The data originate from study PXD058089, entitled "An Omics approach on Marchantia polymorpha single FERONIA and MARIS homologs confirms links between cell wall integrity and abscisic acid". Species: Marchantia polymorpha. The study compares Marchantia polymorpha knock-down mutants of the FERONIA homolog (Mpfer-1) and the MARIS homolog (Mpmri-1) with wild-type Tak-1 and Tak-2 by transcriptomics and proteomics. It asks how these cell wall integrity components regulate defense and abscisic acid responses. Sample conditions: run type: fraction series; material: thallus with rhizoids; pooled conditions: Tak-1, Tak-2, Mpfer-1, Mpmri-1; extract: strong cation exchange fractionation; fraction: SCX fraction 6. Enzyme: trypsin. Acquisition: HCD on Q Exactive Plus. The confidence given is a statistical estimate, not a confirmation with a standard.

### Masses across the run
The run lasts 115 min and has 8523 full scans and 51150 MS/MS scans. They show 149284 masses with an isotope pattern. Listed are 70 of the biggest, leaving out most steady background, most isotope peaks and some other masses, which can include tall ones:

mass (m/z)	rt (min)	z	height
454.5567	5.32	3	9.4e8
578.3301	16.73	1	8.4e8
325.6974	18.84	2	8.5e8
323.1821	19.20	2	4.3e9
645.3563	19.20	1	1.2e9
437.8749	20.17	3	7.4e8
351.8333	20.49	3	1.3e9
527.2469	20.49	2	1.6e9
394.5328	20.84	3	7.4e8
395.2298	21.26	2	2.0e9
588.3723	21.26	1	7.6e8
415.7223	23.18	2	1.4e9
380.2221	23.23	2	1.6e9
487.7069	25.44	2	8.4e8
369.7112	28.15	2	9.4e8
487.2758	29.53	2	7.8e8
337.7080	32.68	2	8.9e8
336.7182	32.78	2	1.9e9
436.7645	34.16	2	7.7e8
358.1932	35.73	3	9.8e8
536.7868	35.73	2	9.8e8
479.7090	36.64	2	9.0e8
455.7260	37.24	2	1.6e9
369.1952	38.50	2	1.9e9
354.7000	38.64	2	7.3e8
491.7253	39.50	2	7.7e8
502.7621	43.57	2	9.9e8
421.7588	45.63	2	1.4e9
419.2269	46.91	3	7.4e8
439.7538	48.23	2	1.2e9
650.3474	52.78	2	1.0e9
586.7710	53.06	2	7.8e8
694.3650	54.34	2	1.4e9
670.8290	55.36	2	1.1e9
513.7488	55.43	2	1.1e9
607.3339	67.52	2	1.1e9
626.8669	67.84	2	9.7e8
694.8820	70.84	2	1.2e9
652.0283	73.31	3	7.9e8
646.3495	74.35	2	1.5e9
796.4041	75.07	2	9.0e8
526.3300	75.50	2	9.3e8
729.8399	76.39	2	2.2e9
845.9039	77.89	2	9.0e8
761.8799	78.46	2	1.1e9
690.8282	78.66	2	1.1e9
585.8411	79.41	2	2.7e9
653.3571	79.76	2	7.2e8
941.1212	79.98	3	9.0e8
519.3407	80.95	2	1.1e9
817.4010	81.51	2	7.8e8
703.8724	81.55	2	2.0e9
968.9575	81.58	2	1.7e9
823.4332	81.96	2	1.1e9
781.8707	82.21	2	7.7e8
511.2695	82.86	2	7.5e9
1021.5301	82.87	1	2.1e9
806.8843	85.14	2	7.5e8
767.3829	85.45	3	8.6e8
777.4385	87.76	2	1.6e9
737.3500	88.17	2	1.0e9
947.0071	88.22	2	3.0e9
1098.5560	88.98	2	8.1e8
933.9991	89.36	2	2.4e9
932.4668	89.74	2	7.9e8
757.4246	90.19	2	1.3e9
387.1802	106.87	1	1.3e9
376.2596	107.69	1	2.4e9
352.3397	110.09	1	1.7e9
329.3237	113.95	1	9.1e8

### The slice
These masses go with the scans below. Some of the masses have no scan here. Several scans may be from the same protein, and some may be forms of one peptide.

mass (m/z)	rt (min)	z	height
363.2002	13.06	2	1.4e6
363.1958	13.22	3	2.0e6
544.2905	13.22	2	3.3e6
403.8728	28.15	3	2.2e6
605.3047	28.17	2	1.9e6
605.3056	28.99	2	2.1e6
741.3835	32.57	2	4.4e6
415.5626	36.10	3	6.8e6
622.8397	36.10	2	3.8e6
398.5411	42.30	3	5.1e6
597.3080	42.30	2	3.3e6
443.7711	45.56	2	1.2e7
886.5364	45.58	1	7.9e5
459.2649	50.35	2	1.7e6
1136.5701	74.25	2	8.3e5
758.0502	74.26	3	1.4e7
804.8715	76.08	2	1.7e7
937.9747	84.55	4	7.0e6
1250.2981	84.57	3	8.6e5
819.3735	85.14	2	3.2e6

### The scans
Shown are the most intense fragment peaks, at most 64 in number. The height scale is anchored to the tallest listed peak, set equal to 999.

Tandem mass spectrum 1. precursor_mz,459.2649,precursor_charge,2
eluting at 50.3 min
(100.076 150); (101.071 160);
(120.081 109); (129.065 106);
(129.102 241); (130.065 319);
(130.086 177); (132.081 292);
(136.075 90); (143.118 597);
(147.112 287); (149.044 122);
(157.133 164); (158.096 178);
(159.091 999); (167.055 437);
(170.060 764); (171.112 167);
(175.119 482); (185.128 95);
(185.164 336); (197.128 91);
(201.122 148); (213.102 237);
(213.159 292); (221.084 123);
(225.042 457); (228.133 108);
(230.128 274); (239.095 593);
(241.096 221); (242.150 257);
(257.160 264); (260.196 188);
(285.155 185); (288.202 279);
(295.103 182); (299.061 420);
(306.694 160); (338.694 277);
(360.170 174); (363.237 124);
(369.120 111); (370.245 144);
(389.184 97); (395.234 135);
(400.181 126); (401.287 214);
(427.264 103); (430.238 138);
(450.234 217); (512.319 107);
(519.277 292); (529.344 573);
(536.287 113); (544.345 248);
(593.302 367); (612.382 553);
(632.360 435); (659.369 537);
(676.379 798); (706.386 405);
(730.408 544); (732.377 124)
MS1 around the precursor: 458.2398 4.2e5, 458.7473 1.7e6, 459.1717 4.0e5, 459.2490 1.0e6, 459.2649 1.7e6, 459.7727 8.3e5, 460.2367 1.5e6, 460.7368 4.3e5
Explained peaks:
m/z 175.119: y1
m/z 288.202: y2
m/z 401.287: y3
m/z 529.344: y4
m/z 676.379: y5
m/z 338.694: y5^2
m/z 395.234: y6^2
m/z 129.065: b2
m/z 242.150: b3
m/z 389.184: b4
m/z 512.319: y4-17
m/z 612.382: y5-64
m/z 306.694: y5-64^2
m/z 363.237: y6-64^2
m/z 101.071: a2
m/z 427.264: parent-64^2
Possible peptides:
  AGIM[+15.9949]QIIR - 99%
Protein: Uncharacterized protein (AXG93_2015s1250, A0A176W2V6)

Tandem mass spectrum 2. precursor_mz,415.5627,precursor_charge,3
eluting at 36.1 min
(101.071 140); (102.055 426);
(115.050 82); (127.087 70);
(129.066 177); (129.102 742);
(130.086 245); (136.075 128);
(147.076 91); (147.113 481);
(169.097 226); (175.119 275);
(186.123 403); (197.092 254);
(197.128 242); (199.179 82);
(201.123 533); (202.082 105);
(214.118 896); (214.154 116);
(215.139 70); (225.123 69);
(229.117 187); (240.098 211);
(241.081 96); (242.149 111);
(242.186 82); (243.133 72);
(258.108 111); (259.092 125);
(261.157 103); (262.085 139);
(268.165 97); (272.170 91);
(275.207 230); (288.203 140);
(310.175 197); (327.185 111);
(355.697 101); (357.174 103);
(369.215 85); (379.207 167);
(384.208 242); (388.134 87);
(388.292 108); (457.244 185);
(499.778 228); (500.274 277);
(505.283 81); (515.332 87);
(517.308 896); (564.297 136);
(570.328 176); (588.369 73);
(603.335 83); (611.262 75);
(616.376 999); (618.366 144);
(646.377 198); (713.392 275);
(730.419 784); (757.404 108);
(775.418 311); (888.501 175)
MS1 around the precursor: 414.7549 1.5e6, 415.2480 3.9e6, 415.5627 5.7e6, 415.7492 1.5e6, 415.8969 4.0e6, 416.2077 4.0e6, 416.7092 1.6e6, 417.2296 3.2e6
Explained peaks:
m/z 147.113: y1
m/z 275.207: y2
m/z 388.292: y3
m/z 646.377: y5
m/z 775.418: y6
m/z 888.501: y7
m/z 229.117: b2
m/z 357.174: b3
m/z 129.102: y1-18
m/z 130.086: y1-17
m/z 757.404: y6-18
m/z 379.207: y6-18^2
m/z 499.778: y8-18^2
m/z 500.274: y8-17^2
m/z 564.297: y9-18^2
m/z 201.123: a2
m/z 388.134: EEE internal
m/z 101.071: Imm-Q
m/z 102.055: Imm-E
Possible peptides:
  VEQIEEEIKK - 99%
Protein: Uncharacterized protein (AXG93_2015s1250, A0A176W2V6)

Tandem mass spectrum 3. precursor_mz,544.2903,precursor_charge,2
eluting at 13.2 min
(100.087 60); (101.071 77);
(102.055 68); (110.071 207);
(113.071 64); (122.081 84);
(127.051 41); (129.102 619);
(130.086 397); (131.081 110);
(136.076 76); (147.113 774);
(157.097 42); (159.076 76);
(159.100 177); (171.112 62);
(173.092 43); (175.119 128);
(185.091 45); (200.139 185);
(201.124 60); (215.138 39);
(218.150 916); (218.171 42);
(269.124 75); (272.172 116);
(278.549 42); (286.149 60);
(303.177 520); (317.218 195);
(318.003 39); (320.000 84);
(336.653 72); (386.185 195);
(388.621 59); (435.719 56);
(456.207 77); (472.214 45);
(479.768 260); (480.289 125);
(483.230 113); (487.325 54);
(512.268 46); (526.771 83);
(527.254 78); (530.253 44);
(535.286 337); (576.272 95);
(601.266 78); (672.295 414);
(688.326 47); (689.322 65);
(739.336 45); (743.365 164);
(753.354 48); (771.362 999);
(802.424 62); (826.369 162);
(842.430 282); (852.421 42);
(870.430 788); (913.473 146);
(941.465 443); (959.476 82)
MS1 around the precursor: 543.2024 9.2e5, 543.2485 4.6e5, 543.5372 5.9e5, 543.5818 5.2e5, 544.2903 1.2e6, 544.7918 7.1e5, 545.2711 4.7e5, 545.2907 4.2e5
Explained peaks:
m/z 147.113: y1
m/z 218.150: y2
m/z 317.218: y3
m/z 487.325: y5
m/z 802.424: y8
m/z 479.768: y9^2
m/z 286.149: b2
m/z 472.214: b4
m/z 672.295: b6
m/z 336.653: b6^2
m/z 771.362: b7
m/z 386.185: b7^2
m/z 870.430: b8
m/z 435.719: b8^2
m/z 941.465: b9
m/z 129.102: y1-18
m/z 130.086: y1-17
m/z 200.139: y2-18
m/z 201.124: y2-17
m/z 269.124: b2-17
m/z 753.354: b7-18
m/z 852.421: b8-18
m/z 102.055: a1
m/z 743.365: a7
m/z 842.430: a8
m/z 913.473: a9
m/z 535.286: parent-18^2
m/z 171.112: AV internal
Possible peptides:
  ERGEEAVVAK - 99%
Protein: Uncharacterized protein (AXG93_2015s1250, A0A176W2V6)

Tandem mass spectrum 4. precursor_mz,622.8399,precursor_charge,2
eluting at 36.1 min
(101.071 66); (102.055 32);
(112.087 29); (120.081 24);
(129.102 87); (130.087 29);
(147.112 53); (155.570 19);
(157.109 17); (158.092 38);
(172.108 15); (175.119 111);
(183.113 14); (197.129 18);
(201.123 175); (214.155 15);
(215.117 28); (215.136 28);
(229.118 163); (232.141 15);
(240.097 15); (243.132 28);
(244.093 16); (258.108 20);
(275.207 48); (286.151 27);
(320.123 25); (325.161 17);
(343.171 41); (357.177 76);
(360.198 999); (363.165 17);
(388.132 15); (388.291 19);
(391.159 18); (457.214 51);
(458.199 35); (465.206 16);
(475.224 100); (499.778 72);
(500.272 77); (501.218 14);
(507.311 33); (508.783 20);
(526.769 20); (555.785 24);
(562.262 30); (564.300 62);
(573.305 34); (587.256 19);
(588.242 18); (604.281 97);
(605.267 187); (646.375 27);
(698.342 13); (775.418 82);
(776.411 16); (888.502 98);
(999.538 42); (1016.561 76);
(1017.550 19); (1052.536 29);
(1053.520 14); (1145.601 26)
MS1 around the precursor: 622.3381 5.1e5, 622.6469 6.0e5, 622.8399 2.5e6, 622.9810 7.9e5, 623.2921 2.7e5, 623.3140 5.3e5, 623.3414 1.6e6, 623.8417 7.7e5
Same neutral mass as scan 2, at another charge and at about the same time. Shared peaks include scan 2's b2, b3, y1, y2, y3, y5, y6 and y7.
Explained peaks:
m/z 147.112: y1
m/z 275.207: y2
m/z 388.291: y3
m/z 646.375: y5
m/z 775.418: y6
m/z 888.502: y7
m/z 1016.561: y8
m/z 508.783: y8^2
m/z 1145.601: y9
m/z 573.305: y9^2
m/z 229.118: b2
m/z 357.177: b3
m/z 129.102: y1-18
m/z 130.087: y1-17
m/z 999.538: y8-17
m/z 499.778: y8-18^2
m/z 500.272: y8-17^2
m/z 564.300: y9-18^2
m/z 201.123: a2
m/z 388.132: EEE internal
m/z 501.218: IEEE internal
m/z 101.071: Imm-Q
m/z 102.055: Imm-E
Possible peptides:
  VEQIEEEIKK - 99%
Protein: Uncharacterized protein (AXG93_2015s1250, A0A176W2V6)

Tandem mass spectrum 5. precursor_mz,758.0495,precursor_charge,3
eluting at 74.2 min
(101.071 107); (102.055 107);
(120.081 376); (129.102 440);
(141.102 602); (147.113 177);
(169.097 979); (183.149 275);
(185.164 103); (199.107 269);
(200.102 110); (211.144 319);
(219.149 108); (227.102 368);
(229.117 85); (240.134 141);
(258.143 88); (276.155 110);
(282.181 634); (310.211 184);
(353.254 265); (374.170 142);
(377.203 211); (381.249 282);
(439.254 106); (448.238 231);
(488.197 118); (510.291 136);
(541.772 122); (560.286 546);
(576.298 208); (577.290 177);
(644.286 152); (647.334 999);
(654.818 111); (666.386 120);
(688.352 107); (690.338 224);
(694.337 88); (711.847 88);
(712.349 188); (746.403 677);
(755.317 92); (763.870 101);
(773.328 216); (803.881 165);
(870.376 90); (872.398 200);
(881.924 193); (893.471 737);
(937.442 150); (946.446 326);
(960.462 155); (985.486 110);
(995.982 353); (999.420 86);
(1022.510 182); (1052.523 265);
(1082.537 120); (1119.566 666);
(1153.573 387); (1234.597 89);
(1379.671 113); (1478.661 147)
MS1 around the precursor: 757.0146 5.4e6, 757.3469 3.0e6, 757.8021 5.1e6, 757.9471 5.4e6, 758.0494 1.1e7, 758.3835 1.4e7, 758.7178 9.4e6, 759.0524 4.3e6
Explained peaks:
m/z 147.113: y1
m/z 276.155: y2
m/z 377.203: y3
m/z 448.238: y4
m/z 576.298: y5
m/z 647.334: y6
m/z 746.403: y7
m/z 893.471: y8
m/z 1022.510: y9
m/z 1119.566: y10
m/z 560.286: y10^2
m/z 1234.597: y11
m/z 1478.661: y13
m/z 803.881: y14^2
m/z 881.924: y16^2
m/z 946.446: y17^2
m/z 995.982: y18^2
m/z 1052.523: y19^2
m/z 169.097: b2
m/z 282.181: b3
m/z 381.249: b4
m/z 510.291: b5
m/z 666.386: b7
m/z 1153.573: b11
m/z 577.290: b11^2
m/z 1379.671: b13
m/z 690.338: b13^2
m/z 763.870: b14^2
m/z 129.102: y1-18
m/z 258.143: y2-18
m/z 937.442: y17-18^2
m/z 141.102: a2
m/z 353.254: a4
m/z 183.149: PL-28 internal
m/z 199.107: PE-28 internal
m/z 200.102: AQ internal
m/z 211.144: PL internal
m/z 227.102: PE internal
m/z 229.117: VE internal
m/z 310.211: PLV internal
m/z 374.170: PEF internal
m/z 439.254: PLVE internal
m/z 488.197: KDED internal
m/z 101.071: Imm-Q
m/z 102.055: Imm-E
m/z 120.081: Imm-F
Possible peptides:
  APLVEGVKDEDPEFVAQATEK - 99%
Protein: Uncharacterized protein (AXG93_2015s1250, A0A176W2V6)

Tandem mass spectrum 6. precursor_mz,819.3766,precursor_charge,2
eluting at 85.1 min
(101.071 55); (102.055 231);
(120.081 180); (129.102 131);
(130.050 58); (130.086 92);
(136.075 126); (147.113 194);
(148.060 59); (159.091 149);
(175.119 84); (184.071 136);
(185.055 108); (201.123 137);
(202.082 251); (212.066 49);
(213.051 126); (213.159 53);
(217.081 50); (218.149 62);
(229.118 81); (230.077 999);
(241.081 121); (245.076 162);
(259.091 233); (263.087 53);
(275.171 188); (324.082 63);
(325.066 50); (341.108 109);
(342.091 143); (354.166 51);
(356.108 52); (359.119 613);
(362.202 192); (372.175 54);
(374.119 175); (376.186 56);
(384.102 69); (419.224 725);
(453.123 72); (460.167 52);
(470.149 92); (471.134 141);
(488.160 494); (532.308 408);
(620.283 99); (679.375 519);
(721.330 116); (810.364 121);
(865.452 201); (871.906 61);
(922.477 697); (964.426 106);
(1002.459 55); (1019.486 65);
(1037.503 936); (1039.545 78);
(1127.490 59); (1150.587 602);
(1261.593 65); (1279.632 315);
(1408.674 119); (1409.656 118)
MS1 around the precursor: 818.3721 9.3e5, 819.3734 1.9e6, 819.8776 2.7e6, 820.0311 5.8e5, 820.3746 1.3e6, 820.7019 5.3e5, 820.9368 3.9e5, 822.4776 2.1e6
Explained peaks:
m/z 147.113: y1
m/z 218.149: y2
m/z 275.171: y3
m/z 362.202: y4
m/z 419.224: y5
m/z 532.308: y6
m/z 679.375: y7
m/z 865.452: y8
m/z 922.477: y9
m/z 1037.503: y10
m/z 1150.587: y11
m/z 1279.632: y12
m/z 1408.674: y13
m/z 230.077: b2
m/z 359.119: b3
m/z 488.160: b4
m/z 129.102: y1-18
m/z 130.086: y1-17
m/z 201.123: y2-17
m/z 1019.486: y10-18
m/z 212.066: b2-18
m/z 213.051: b2-17
m/z 341.108: b3-18
m/z 342.091: b3-17
m/z 470.149: b4-18
m/z 471.134: b4-17
m/z 202.082: a2
m/z 460.167: a4
m/z 810.364: parent-18^2
m/z 217.081: DE-28 internal
m/z 229.118: LD internal
m/z 241.081: EE-18 internal
m/z 245.076: DE internal
m/z 259.091: EE internal
m/z 354.166: EEL-18 internal
m/z 356.108: DEE-18 internal
m/z 372.175: EEL internal
m/z 374.119: DEE internal
m/z 102.055: Imm-E
m/z 120.081: Imm-F
m/z 159.091: Imm-W
Possible peptides:
  NDEELDGWFLGSGAK - 99%
Protein: Uncharacterized protein (AXG93_2015s1250, A0A176W2V6)

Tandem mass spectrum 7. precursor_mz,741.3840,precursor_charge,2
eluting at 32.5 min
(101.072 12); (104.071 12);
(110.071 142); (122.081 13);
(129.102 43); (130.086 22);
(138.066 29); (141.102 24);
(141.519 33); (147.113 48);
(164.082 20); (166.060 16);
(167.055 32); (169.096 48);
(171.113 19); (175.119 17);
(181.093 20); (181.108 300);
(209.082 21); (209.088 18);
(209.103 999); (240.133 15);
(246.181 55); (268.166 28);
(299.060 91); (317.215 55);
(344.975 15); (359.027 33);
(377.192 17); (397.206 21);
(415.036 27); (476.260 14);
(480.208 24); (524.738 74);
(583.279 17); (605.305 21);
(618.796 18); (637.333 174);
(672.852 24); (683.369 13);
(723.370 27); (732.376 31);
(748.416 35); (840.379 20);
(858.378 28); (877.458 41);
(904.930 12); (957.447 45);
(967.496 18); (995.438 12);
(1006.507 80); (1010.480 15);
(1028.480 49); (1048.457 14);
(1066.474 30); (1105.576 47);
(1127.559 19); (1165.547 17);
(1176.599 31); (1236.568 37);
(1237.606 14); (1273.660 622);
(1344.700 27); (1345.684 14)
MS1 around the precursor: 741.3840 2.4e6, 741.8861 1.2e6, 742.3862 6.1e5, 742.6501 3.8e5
Explained peaks:
m/z 147.113: y1
m/z 246.181: y2
m/z 317.215: y3
m/z 748.416: y8
m/z 877.458: y9
m/z 1006.507: y10
m/z 1105.576: y11
m/z 1176.599: y12
m/z 1273.660: y13
m/z 637.333: y13^2
m/z 1344.700: y14
m/z 672.852: y14^2
m/z 209.103: b2
m/z 377.192: b4
m/z 476.260: b5
m/z 605.305: b6
m/z 995.438: b10
m/z 1066.474: b11
m/z 1165.547: b12
m/z 583.279: b12^2
m/z 1236.568: b13
m/z 618.796: b13^2
m/z 129.102: y1-18
m/z 130.086: y1-17
m/z 1048.457: b11-18
m/z 524.738: b11-18^2
m/z 181.108: a2
m/z 732.376: parent-18^2
m/z 141.102: AP-28 internal
m/z 169.096: AP internal
m/z 171.113: AV internal
m/z 240.133: APA internal
m/z 268.166: PAV internal
m/z 397.206: PAVE internal
m/z 110.071: Imm-H
Possible peptides:
  HAPAVEESSSAVAVK - 99%
Protein: Uncharacterized protein (AXG93_2015s1250, A0A176W2V6)

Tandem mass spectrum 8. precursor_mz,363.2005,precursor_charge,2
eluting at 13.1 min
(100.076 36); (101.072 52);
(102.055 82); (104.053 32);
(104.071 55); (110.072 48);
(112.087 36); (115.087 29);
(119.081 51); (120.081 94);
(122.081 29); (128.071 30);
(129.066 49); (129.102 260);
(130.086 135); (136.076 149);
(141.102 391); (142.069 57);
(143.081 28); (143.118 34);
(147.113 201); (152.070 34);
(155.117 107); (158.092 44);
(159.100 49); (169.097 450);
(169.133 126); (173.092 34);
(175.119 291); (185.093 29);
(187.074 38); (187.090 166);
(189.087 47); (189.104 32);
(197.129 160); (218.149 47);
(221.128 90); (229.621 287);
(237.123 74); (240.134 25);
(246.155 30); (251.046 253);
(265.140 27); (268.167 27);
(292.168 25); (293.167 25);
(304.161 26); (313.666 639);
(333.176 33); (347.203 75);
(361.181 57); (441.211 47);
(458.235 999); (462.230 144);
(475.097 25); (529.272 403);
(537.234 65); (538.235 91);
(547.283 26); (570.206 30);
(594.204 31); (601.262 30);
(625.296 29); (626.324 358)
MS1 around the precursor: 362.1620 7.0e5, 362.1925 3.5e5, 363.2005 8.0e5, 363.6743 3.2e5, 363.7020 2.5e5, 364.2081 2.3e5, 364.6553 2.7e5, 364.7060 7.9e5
Explained peaks:
m/z 175.119: y1
m/z 304.161: y2
m/z 361.181: y3
m/z 458.235: y4
m/z 229.621: y4^2
m/z 529.272: y5
m/z 265.140: y5^2
m/z 626.324: y6
m/z 313.666: y6^2
m/z 197.129: b2
m/z 268.167: b3
m/z 158.092: y1-17
m/z 441.211: y4-17
m/z 169.133: a2
m/z 141.102: PA-28 internal
m/z 169.097: PA internal
m/z 102.055: Imm-E
m/z 112.087: Imm-R-17
Possible peptides:
  VPAPGER - 99%
Protein: RNA helicase (Mp_1g06750, A0AAF6AMB0)

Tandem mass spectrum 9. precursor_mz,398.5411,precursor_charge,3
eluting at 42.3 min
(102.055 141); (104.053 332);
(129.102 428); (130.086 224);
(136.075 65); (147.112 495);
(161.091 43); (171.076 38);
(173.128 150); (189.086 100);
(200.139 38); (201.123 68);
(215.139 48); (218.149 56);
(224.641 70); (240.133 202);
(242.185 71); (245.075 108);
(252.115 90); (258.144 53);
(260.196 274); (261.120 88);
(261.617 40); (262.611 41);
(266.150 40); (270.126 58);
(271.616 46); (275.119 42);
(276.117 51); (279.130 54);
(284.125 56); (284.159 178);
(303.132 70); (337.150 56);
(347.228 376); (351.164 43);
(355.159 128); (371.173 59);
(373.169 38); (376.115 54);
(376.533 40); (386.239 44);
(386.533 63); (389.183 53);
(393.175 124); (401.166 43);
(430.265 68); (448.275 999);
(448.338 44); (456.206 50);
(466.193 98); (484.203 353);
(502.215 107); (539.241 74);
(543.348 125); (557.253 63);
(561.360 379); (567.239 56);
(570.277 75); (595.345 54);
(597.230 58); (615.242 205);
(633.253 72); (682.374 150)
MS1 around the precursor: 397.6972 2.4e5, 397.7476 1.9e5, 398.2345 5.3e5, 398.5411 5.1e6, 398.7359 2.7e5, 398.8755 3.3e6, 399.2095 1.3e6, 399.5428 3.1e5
Explained peaks:
m/z 147.112: y1
m/z 260.196: y2
m/z 347.228: y3
m/z 448.275: y4
m/z 224.641: y4^2
m/z 561.360: y5
m/z 258.144: b2
m/z 373.169: b3
m/z 502.215: b4
m/z 633.253: b5
m/z 129.102: y1-18
m/z 130.086: y1-17
m/z 242.185: y2-18
m/z 430.265: y4-18
m/z 543.348: y5-18
m/z 240.133: b2-18
m/z 355.159: b3-18
m/z 484.203: b4-18
m/z 615.242: b5-18
m/z 102.055: a1
m/z 161.091: TS-28 internal
m/z 171.076: TS-18 internal
m/z 173.128: SL-28 internal
m/z 189.086: TS internal
m/z 201.123: SL internal
m/z 215.139: LT internal
m/z 245.075: DE internal
m/z 376.115: DEM internal
m/z 104.053: Imm-M
Possible peptides:
  EKDEMLTSLK - 99%
Protein: Uncharacterized protein (AXG93_2015s1250, A0A176W2V6)

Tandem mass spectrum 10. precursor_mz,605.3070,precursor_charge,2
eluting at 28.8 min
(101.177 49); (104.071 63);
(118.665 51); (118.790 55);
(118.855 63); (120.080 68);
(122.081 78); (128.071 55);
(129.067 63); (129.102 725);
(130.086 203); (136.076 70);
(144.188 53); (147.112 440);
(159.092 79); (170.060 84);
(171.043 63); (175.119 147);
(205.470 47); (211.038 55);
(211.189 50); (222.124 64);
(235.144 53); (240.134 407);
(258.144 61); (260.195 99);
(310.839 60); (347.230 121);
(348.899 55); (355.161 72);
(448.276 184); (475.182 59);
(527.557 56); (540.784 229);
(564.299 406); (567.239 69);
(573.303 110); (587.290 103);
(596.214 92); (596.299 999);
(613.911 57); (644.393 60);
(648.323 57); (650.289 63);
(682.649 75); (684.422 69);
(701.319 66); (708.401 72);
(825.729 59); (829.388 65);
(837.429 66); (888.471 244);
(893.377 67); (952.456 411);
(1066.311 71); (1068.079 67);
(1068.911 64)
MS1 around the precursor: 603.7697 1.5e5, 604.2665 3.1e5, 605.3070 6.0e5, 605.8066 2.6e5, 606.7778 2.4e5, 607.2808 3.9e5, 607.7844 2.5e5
Compared with scan 9, this peptide measures about 16.00 Da heavier. Recurring here: scan 9's b2, y1, y2, y3 and y4.
Explained peaks:
m/z 147.112: y1
m/z 260.195: y2
m/z 347.230: y3
m/z 448.276: y4
m/z 708.401: y6
m/z 837.429: y7
m/z 952.456: y8
m/z 540.784: y9^2
m/z 258.144: b2
m/z 129.102: y1-18
m/z 130.086: y1-17
m/z 644.393: y6-64
m/z 888.471: y8-64
m/z 240.134: b2-18
m/z 355.161: b3-18
m/z 573.303: parent-64^2
m/z 596.299: parent-18^2
Possible peptides:
  EKDEM[+15.9949]LTSLK - 99%
Protein: Uncharacterized protein (AXG93_2015s1250, A0A176W2V6)

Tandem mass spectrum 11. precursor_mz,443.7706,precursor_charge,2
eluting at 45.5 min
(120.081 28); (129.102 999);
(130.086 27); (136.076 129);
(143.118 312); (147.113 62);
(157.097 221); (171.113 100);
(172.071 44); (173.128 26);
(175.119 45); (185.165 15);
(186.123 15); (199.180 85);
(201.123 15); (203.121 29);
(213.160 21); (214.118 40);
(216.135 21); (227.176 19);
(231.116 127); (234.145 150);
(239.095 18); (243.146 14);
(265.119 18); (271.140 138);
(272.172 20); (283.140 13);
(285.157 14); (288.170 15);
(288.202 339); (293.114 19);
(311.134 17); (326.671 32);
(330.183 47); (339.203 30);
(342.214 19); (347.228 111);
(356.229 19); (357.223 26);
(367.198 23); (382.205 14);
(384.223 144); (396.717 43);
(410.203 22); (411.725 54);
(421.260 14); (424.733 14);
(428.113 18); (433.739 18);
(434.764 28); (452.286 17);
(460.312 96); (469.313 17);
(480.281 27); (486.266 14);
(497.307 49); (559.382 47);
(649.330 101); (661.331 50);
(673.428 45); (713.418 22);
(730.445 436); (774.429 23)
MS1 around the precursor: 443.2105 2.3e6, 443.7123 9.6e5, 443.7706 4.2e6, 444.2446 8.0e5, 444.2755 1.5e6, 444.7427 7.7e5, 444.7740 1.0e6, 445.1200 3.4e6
Explained peaks:
m/z 147.113: y1
m/z 234.145: y2
m/z 347.228: y3
m/z 460.312: y4
m/z 559.382: y5
m/z 673.428: y6
m/z 730.445: y7
m/z 157.097: b2
m/z 214.118: b3
m/z 130.086: y1-17
m/z 216.135: y2-18
m/z 713.418: y7-17
m/z 311.134: b4-17
m/z 410.203: b5-17
m/z 129.102: a2
m/z 186.123: a3
m/z 434.764: parent-18^2
m/z 172.071: GN internal
m/z 173.128: IS-28 internal
m/z 185.165: VL-28 internal
m/z 199.180: LI-28 internal
m/z 201.123: IS internal
m/z 213.160: VL internal
m/z 227.176: LI internal
m/z 271.140: VGN internal
m/z 384.223: GNVL internal
Possible peptides:
  GVGNVLISK - 99%
Protein: Uncharacterized protein (AXG93_2015s1250, A0A176W2V6)

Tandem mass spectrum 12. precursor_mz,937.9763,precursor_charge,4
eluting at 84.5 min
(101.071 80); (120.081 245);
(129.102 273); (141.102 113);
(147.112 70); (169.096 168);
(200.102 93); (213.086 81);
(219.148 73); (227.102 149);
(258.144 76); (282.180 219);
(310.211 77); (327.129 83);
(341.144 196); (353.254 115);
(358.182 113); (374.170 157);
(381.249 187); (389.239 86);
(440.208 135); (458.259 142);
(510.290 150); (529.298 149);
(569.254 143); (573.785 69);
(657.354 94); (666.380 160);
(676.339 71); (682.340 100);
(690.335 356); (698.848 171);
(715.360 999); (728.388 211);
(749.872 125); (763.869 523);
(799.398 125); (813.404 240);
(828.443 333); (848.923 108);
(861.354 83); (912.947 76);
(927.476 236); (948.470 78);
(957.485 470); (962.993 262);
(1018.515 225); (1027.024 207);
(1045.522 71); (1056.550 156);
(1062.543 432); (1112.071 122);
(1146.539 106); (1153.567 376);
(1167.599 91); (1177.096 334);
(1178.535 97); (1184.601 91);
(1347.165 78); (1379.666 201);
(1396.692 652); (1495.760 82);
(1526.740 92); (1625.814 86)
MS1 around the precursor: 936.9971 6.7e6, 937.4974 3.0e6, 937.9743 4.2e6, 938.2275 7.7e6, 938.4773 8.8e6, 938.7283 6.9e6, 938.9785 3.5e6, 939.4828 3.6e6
Against scan 5, the neutral mass is about 1476.75 Da heavier. Shared peaks include scan 5's b4, b5, b7, b11, b13, b13^2, b14^2 and y1.
Explained peaks:
m/z 147.112: y1
m/z 389.239: y3
m/z 715.360: y6
m/z 358.182: y6^2
m/z 828.443: y7
m/z 957.485: y8
m/z 1056.550: y9
m/z 1396.692: y12
m/z 698.848: y12^2
m/z 1495.760: y13
m/z 927.476: y16^2
m/z 962.993: y17^2
m/z 1027.024: y18^2
m/z 1062.543: y19^2
m/z 1112.071: y20^2
m/z 169.096: b2
m/z 282.180: b3
m/z 381.249: b4
m/z 510.290: b5
m/z 666.380: b7
m/z 1153.567: b11
m/z 1379.666: b13
m/z 690.335: b13^2
m/z 1526.740: b14
m/z 763.869: b14^2
m/z 1625.814: b15
m/z 813.404: b15^2
m/z 848.923: b16^2
m/z 912.947: b17^2
m/z 948.470: b18^2
m/z 1177.096: b22^2
m/z 1347.165: b25^2
m/z 129.102: y1-18
m/z 258.144: y2-18
m/z 1018.515: y18-17^2
m/z 141.102: a2
m/z 353.254: a4
m/z 200.102: AQ internal
m/z 213.086: DP internal
m/z 227.102: PE internal
m/z 310.211: PLV internal
m/z 327.129: PND internal
m/z 341.144: PDQ internal
m/z 374.170: PEF internal
m/z 458.259: TEKV internal
m/z 569.254: PDQVE internal
m/z 682.340: PDQVEL internal
m/z 101.071: Imm-Q
m/z 120.081: Imm-F
Possible peptides:
  APLVEGVKDEDPEFVAQATEKVPDQVELPNDLEK - 95%
Protein: Uncharacterized protein (AXG93_2015s1250, A0A176W2V6)

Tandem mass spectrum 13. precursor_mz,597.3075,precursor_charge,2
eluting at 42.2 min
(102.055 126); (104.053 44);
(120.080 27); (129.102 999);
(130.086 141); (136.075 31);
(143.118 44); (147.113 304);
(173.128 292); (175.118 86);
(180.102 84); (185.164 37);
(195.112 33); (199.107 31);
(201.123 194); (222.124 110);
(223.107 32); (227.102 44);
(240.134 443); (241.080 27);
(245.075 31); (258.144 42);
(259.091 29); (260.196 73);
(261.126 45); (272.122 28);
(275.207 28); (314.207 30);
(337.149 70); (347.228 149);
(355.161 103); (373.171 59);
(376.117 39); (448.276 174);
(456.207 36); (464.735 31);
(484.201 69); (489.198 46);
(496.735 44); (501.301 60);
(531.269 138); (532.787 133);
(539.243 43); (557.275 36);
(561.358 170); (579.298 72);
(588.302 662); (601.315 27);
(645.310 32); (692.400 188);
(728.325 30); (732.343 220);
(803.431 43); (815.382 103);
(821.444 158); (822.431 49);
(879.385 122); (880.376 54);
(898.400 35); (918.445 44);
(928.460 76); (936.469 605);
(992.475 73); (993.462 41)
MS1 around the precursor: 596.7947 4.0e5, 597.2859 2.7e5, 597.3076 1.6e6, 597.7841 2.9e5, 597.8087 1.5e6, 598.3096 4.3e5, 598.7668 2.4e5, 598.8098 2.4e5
The same neutral mass as scan 9, in a different charge state and at about the same time. Shared peaks include that scan's b2, b3, y1, y2, y3, y4 and y5.
Explained peaks:
m/z 147.113: y1
m/z 260.196: y2
m/z 347.228: y3
m/z 448.276: y4
m/z 561.358: y5
m/z 692.400: y6
m/z 821.444: y7
m/z 936.469: y8
m/z 532.787: y9^2
m/z 258.144: b2
m/z 373.171: b3
m/z 129.102: y1-18
m/z 130.086: y1-17
m/z 803.431: y7-18
m/z 240.134: b2-18
m/z 355.161: b3-18
m/z 484.201: b4-18
m/z 728.325: b6-18
m/z 102.055: a1
m/z 588.302: parent-18^2
m/z 245.075: DE internal
m/z 376.117: DEM internal
m/z 489.198: DEML internal
m/z 104.053: Imm-M
Possible peptides:
  EKDEMLTSLK - 99%
Protein: Uncharacterized protein (AXG93_2015s1250, A0A176W2V6)
Probably co-isolated: SIIM[+15.9949]SNPQMR, 2+, precursor 596.79. Ions: y1 175.118, b2 201.123, b3 314.207, y4 531.269, y5 645.310, y6 732.343, y7 879.385

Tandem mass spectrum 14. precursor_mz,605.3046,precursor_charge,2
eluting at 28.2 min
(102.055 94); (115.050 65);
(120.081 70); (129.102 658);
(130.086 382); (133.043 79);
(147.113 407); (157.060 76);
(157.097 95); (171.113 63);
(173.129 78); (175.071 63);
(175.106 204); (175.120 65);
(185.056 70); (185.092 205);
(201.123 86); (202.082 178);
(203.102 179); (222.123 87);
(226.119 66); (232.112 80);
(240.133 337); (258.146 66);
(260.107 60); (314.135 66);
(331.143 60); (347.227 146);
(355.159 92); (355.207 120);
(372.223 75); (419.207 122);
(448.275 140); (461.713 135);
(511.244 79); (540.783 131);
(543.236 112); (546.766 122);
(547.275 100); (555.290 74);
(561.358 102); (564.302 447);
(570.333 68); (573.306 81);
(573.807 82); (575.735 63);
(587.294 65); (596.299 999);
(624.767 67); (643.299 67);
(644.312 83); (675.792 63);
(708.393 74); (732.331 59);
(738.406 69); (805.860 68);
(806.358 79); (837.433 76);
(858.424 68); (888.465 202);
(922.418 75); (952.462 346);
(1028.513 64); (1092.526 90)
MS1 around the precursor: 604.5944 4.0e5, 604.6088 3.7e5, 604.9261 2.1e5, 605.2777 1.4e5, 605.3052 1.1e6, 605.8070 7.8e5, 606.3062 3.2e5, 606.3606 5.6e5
Same precursor as scan 10. The peaks in common include scan 10's b2, y1, y3, y4, y6, y7, y8 and y9^2.
Explained peaks:
m/z 147.113: y1
m/z 347.227: y3
m/z 448.275: y4
m/z 561.358: y5
m/z 708.393: y6
m/z 837.433: y7
m/z 952.462: y8
m/z 540.783: y9^2
m/z 258.146: b2
m/z 129.102: y1-18
m/z 130.086: y1-17
m/z 888.465: y8-64
m/z 240.133: b2-18
m/z 355.159: b3-18
m/z 102.055: a1
m/z 573.306: parent-64^2
m/z 596.299: parent-18^2
m/z 573.807: parent-64^2 iso1
Possible peptides:
  EKDEM[+15.9949]LTSLK - 99%
Protein: Uncharacterized protein (AXG93_2015s1250, A0A176W2V6)

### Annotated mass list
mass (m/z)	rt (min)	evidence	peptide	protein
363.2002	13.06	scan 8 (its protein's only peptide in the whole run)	VPAPGER	RNA helicase (A0AAF6AMB0) (rests on one peptide)
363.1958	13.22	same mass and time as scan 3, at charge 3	ERGEEAVVAK	Uncharacterized protein (A0A176W2V6)
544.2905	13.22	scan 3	ERGEEAVVAK	Uncharacterized protein (A0A176W2V6)
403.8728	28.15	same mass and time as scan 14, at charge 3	EKDEM[+15.9949]LTSLK	Uncharacterized protein (A0A176W2V6)
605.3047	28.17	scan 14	EKDEM[+15.9949]LTSLK	Uncharacterized protein (A0A176W2V6)
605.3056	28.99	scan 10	EKDEM[+15.9949]LTSLK	Uncharacterized protein (A0A176W2V6)
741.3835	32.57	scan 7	HAPAVEESSSAVAVK	Uncharacterized protein (A0A176W2V6)
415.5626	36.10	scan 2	VEQIEEEIKK	Uncharacterized protein (A0A176W2V6)
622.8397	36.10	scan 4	VEQIEEEIKK	Uncharacterized protein (A0A176W2V6)
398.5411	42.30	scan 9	EKDEMLTSLK	Uncharacterized protein (A0A176W2V6)
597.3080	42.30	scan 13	EKDEMLTSLK	Uncharacterized protein (A0A176W2V6)
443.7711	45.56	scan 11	GVGNVLISK	Uncharacterized protein (A0A176W2V6)
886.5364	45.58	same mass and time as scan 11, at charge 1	GVGNVLISK	Uncharacterized protein (A0A176W2V6)
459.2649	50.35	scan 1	AGIM[+15.9949]QIIR	Uncharacterized protein (A0A176W2V6)
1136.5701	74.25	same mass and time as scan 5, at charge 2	APLVEGVKDEDPEFVAQATEK	Uncharacterized protein (A0A176W2V6)
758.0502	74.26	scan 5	APLVEGVKDEDPEFVAQATEK	Uncharacterized protein (A0A176W2V6)
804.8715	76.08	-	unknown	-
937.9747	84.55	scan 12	APLVEGVKDEDPEFVAQATEKVPDQVELPNDLEK	Uncharacterized protein (A0A176W2V6)
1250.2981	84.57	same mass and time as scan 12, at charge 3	APLVEGVKDEDPEFVAQATEKVPDQVELPNDLEK	Uncharacterized protein (A0A176W2V6)
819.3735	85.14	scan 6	NDEELDGWFLGSGAK	Uncharacterized protein (A0A176W2V6)

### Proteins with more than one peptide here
- Scans 1, 2, 3, 4, 5, 6, 7, 9, 10, 11, 12, 13 and 14: 9 peptides of Uncharacterized protein (AXG93_2015s1250, A0A176W2V6). These scans cover residues 137-146, 196-213, 334-348, 356-364, 368-382, 452-461 and 469-502 of its 545 residues.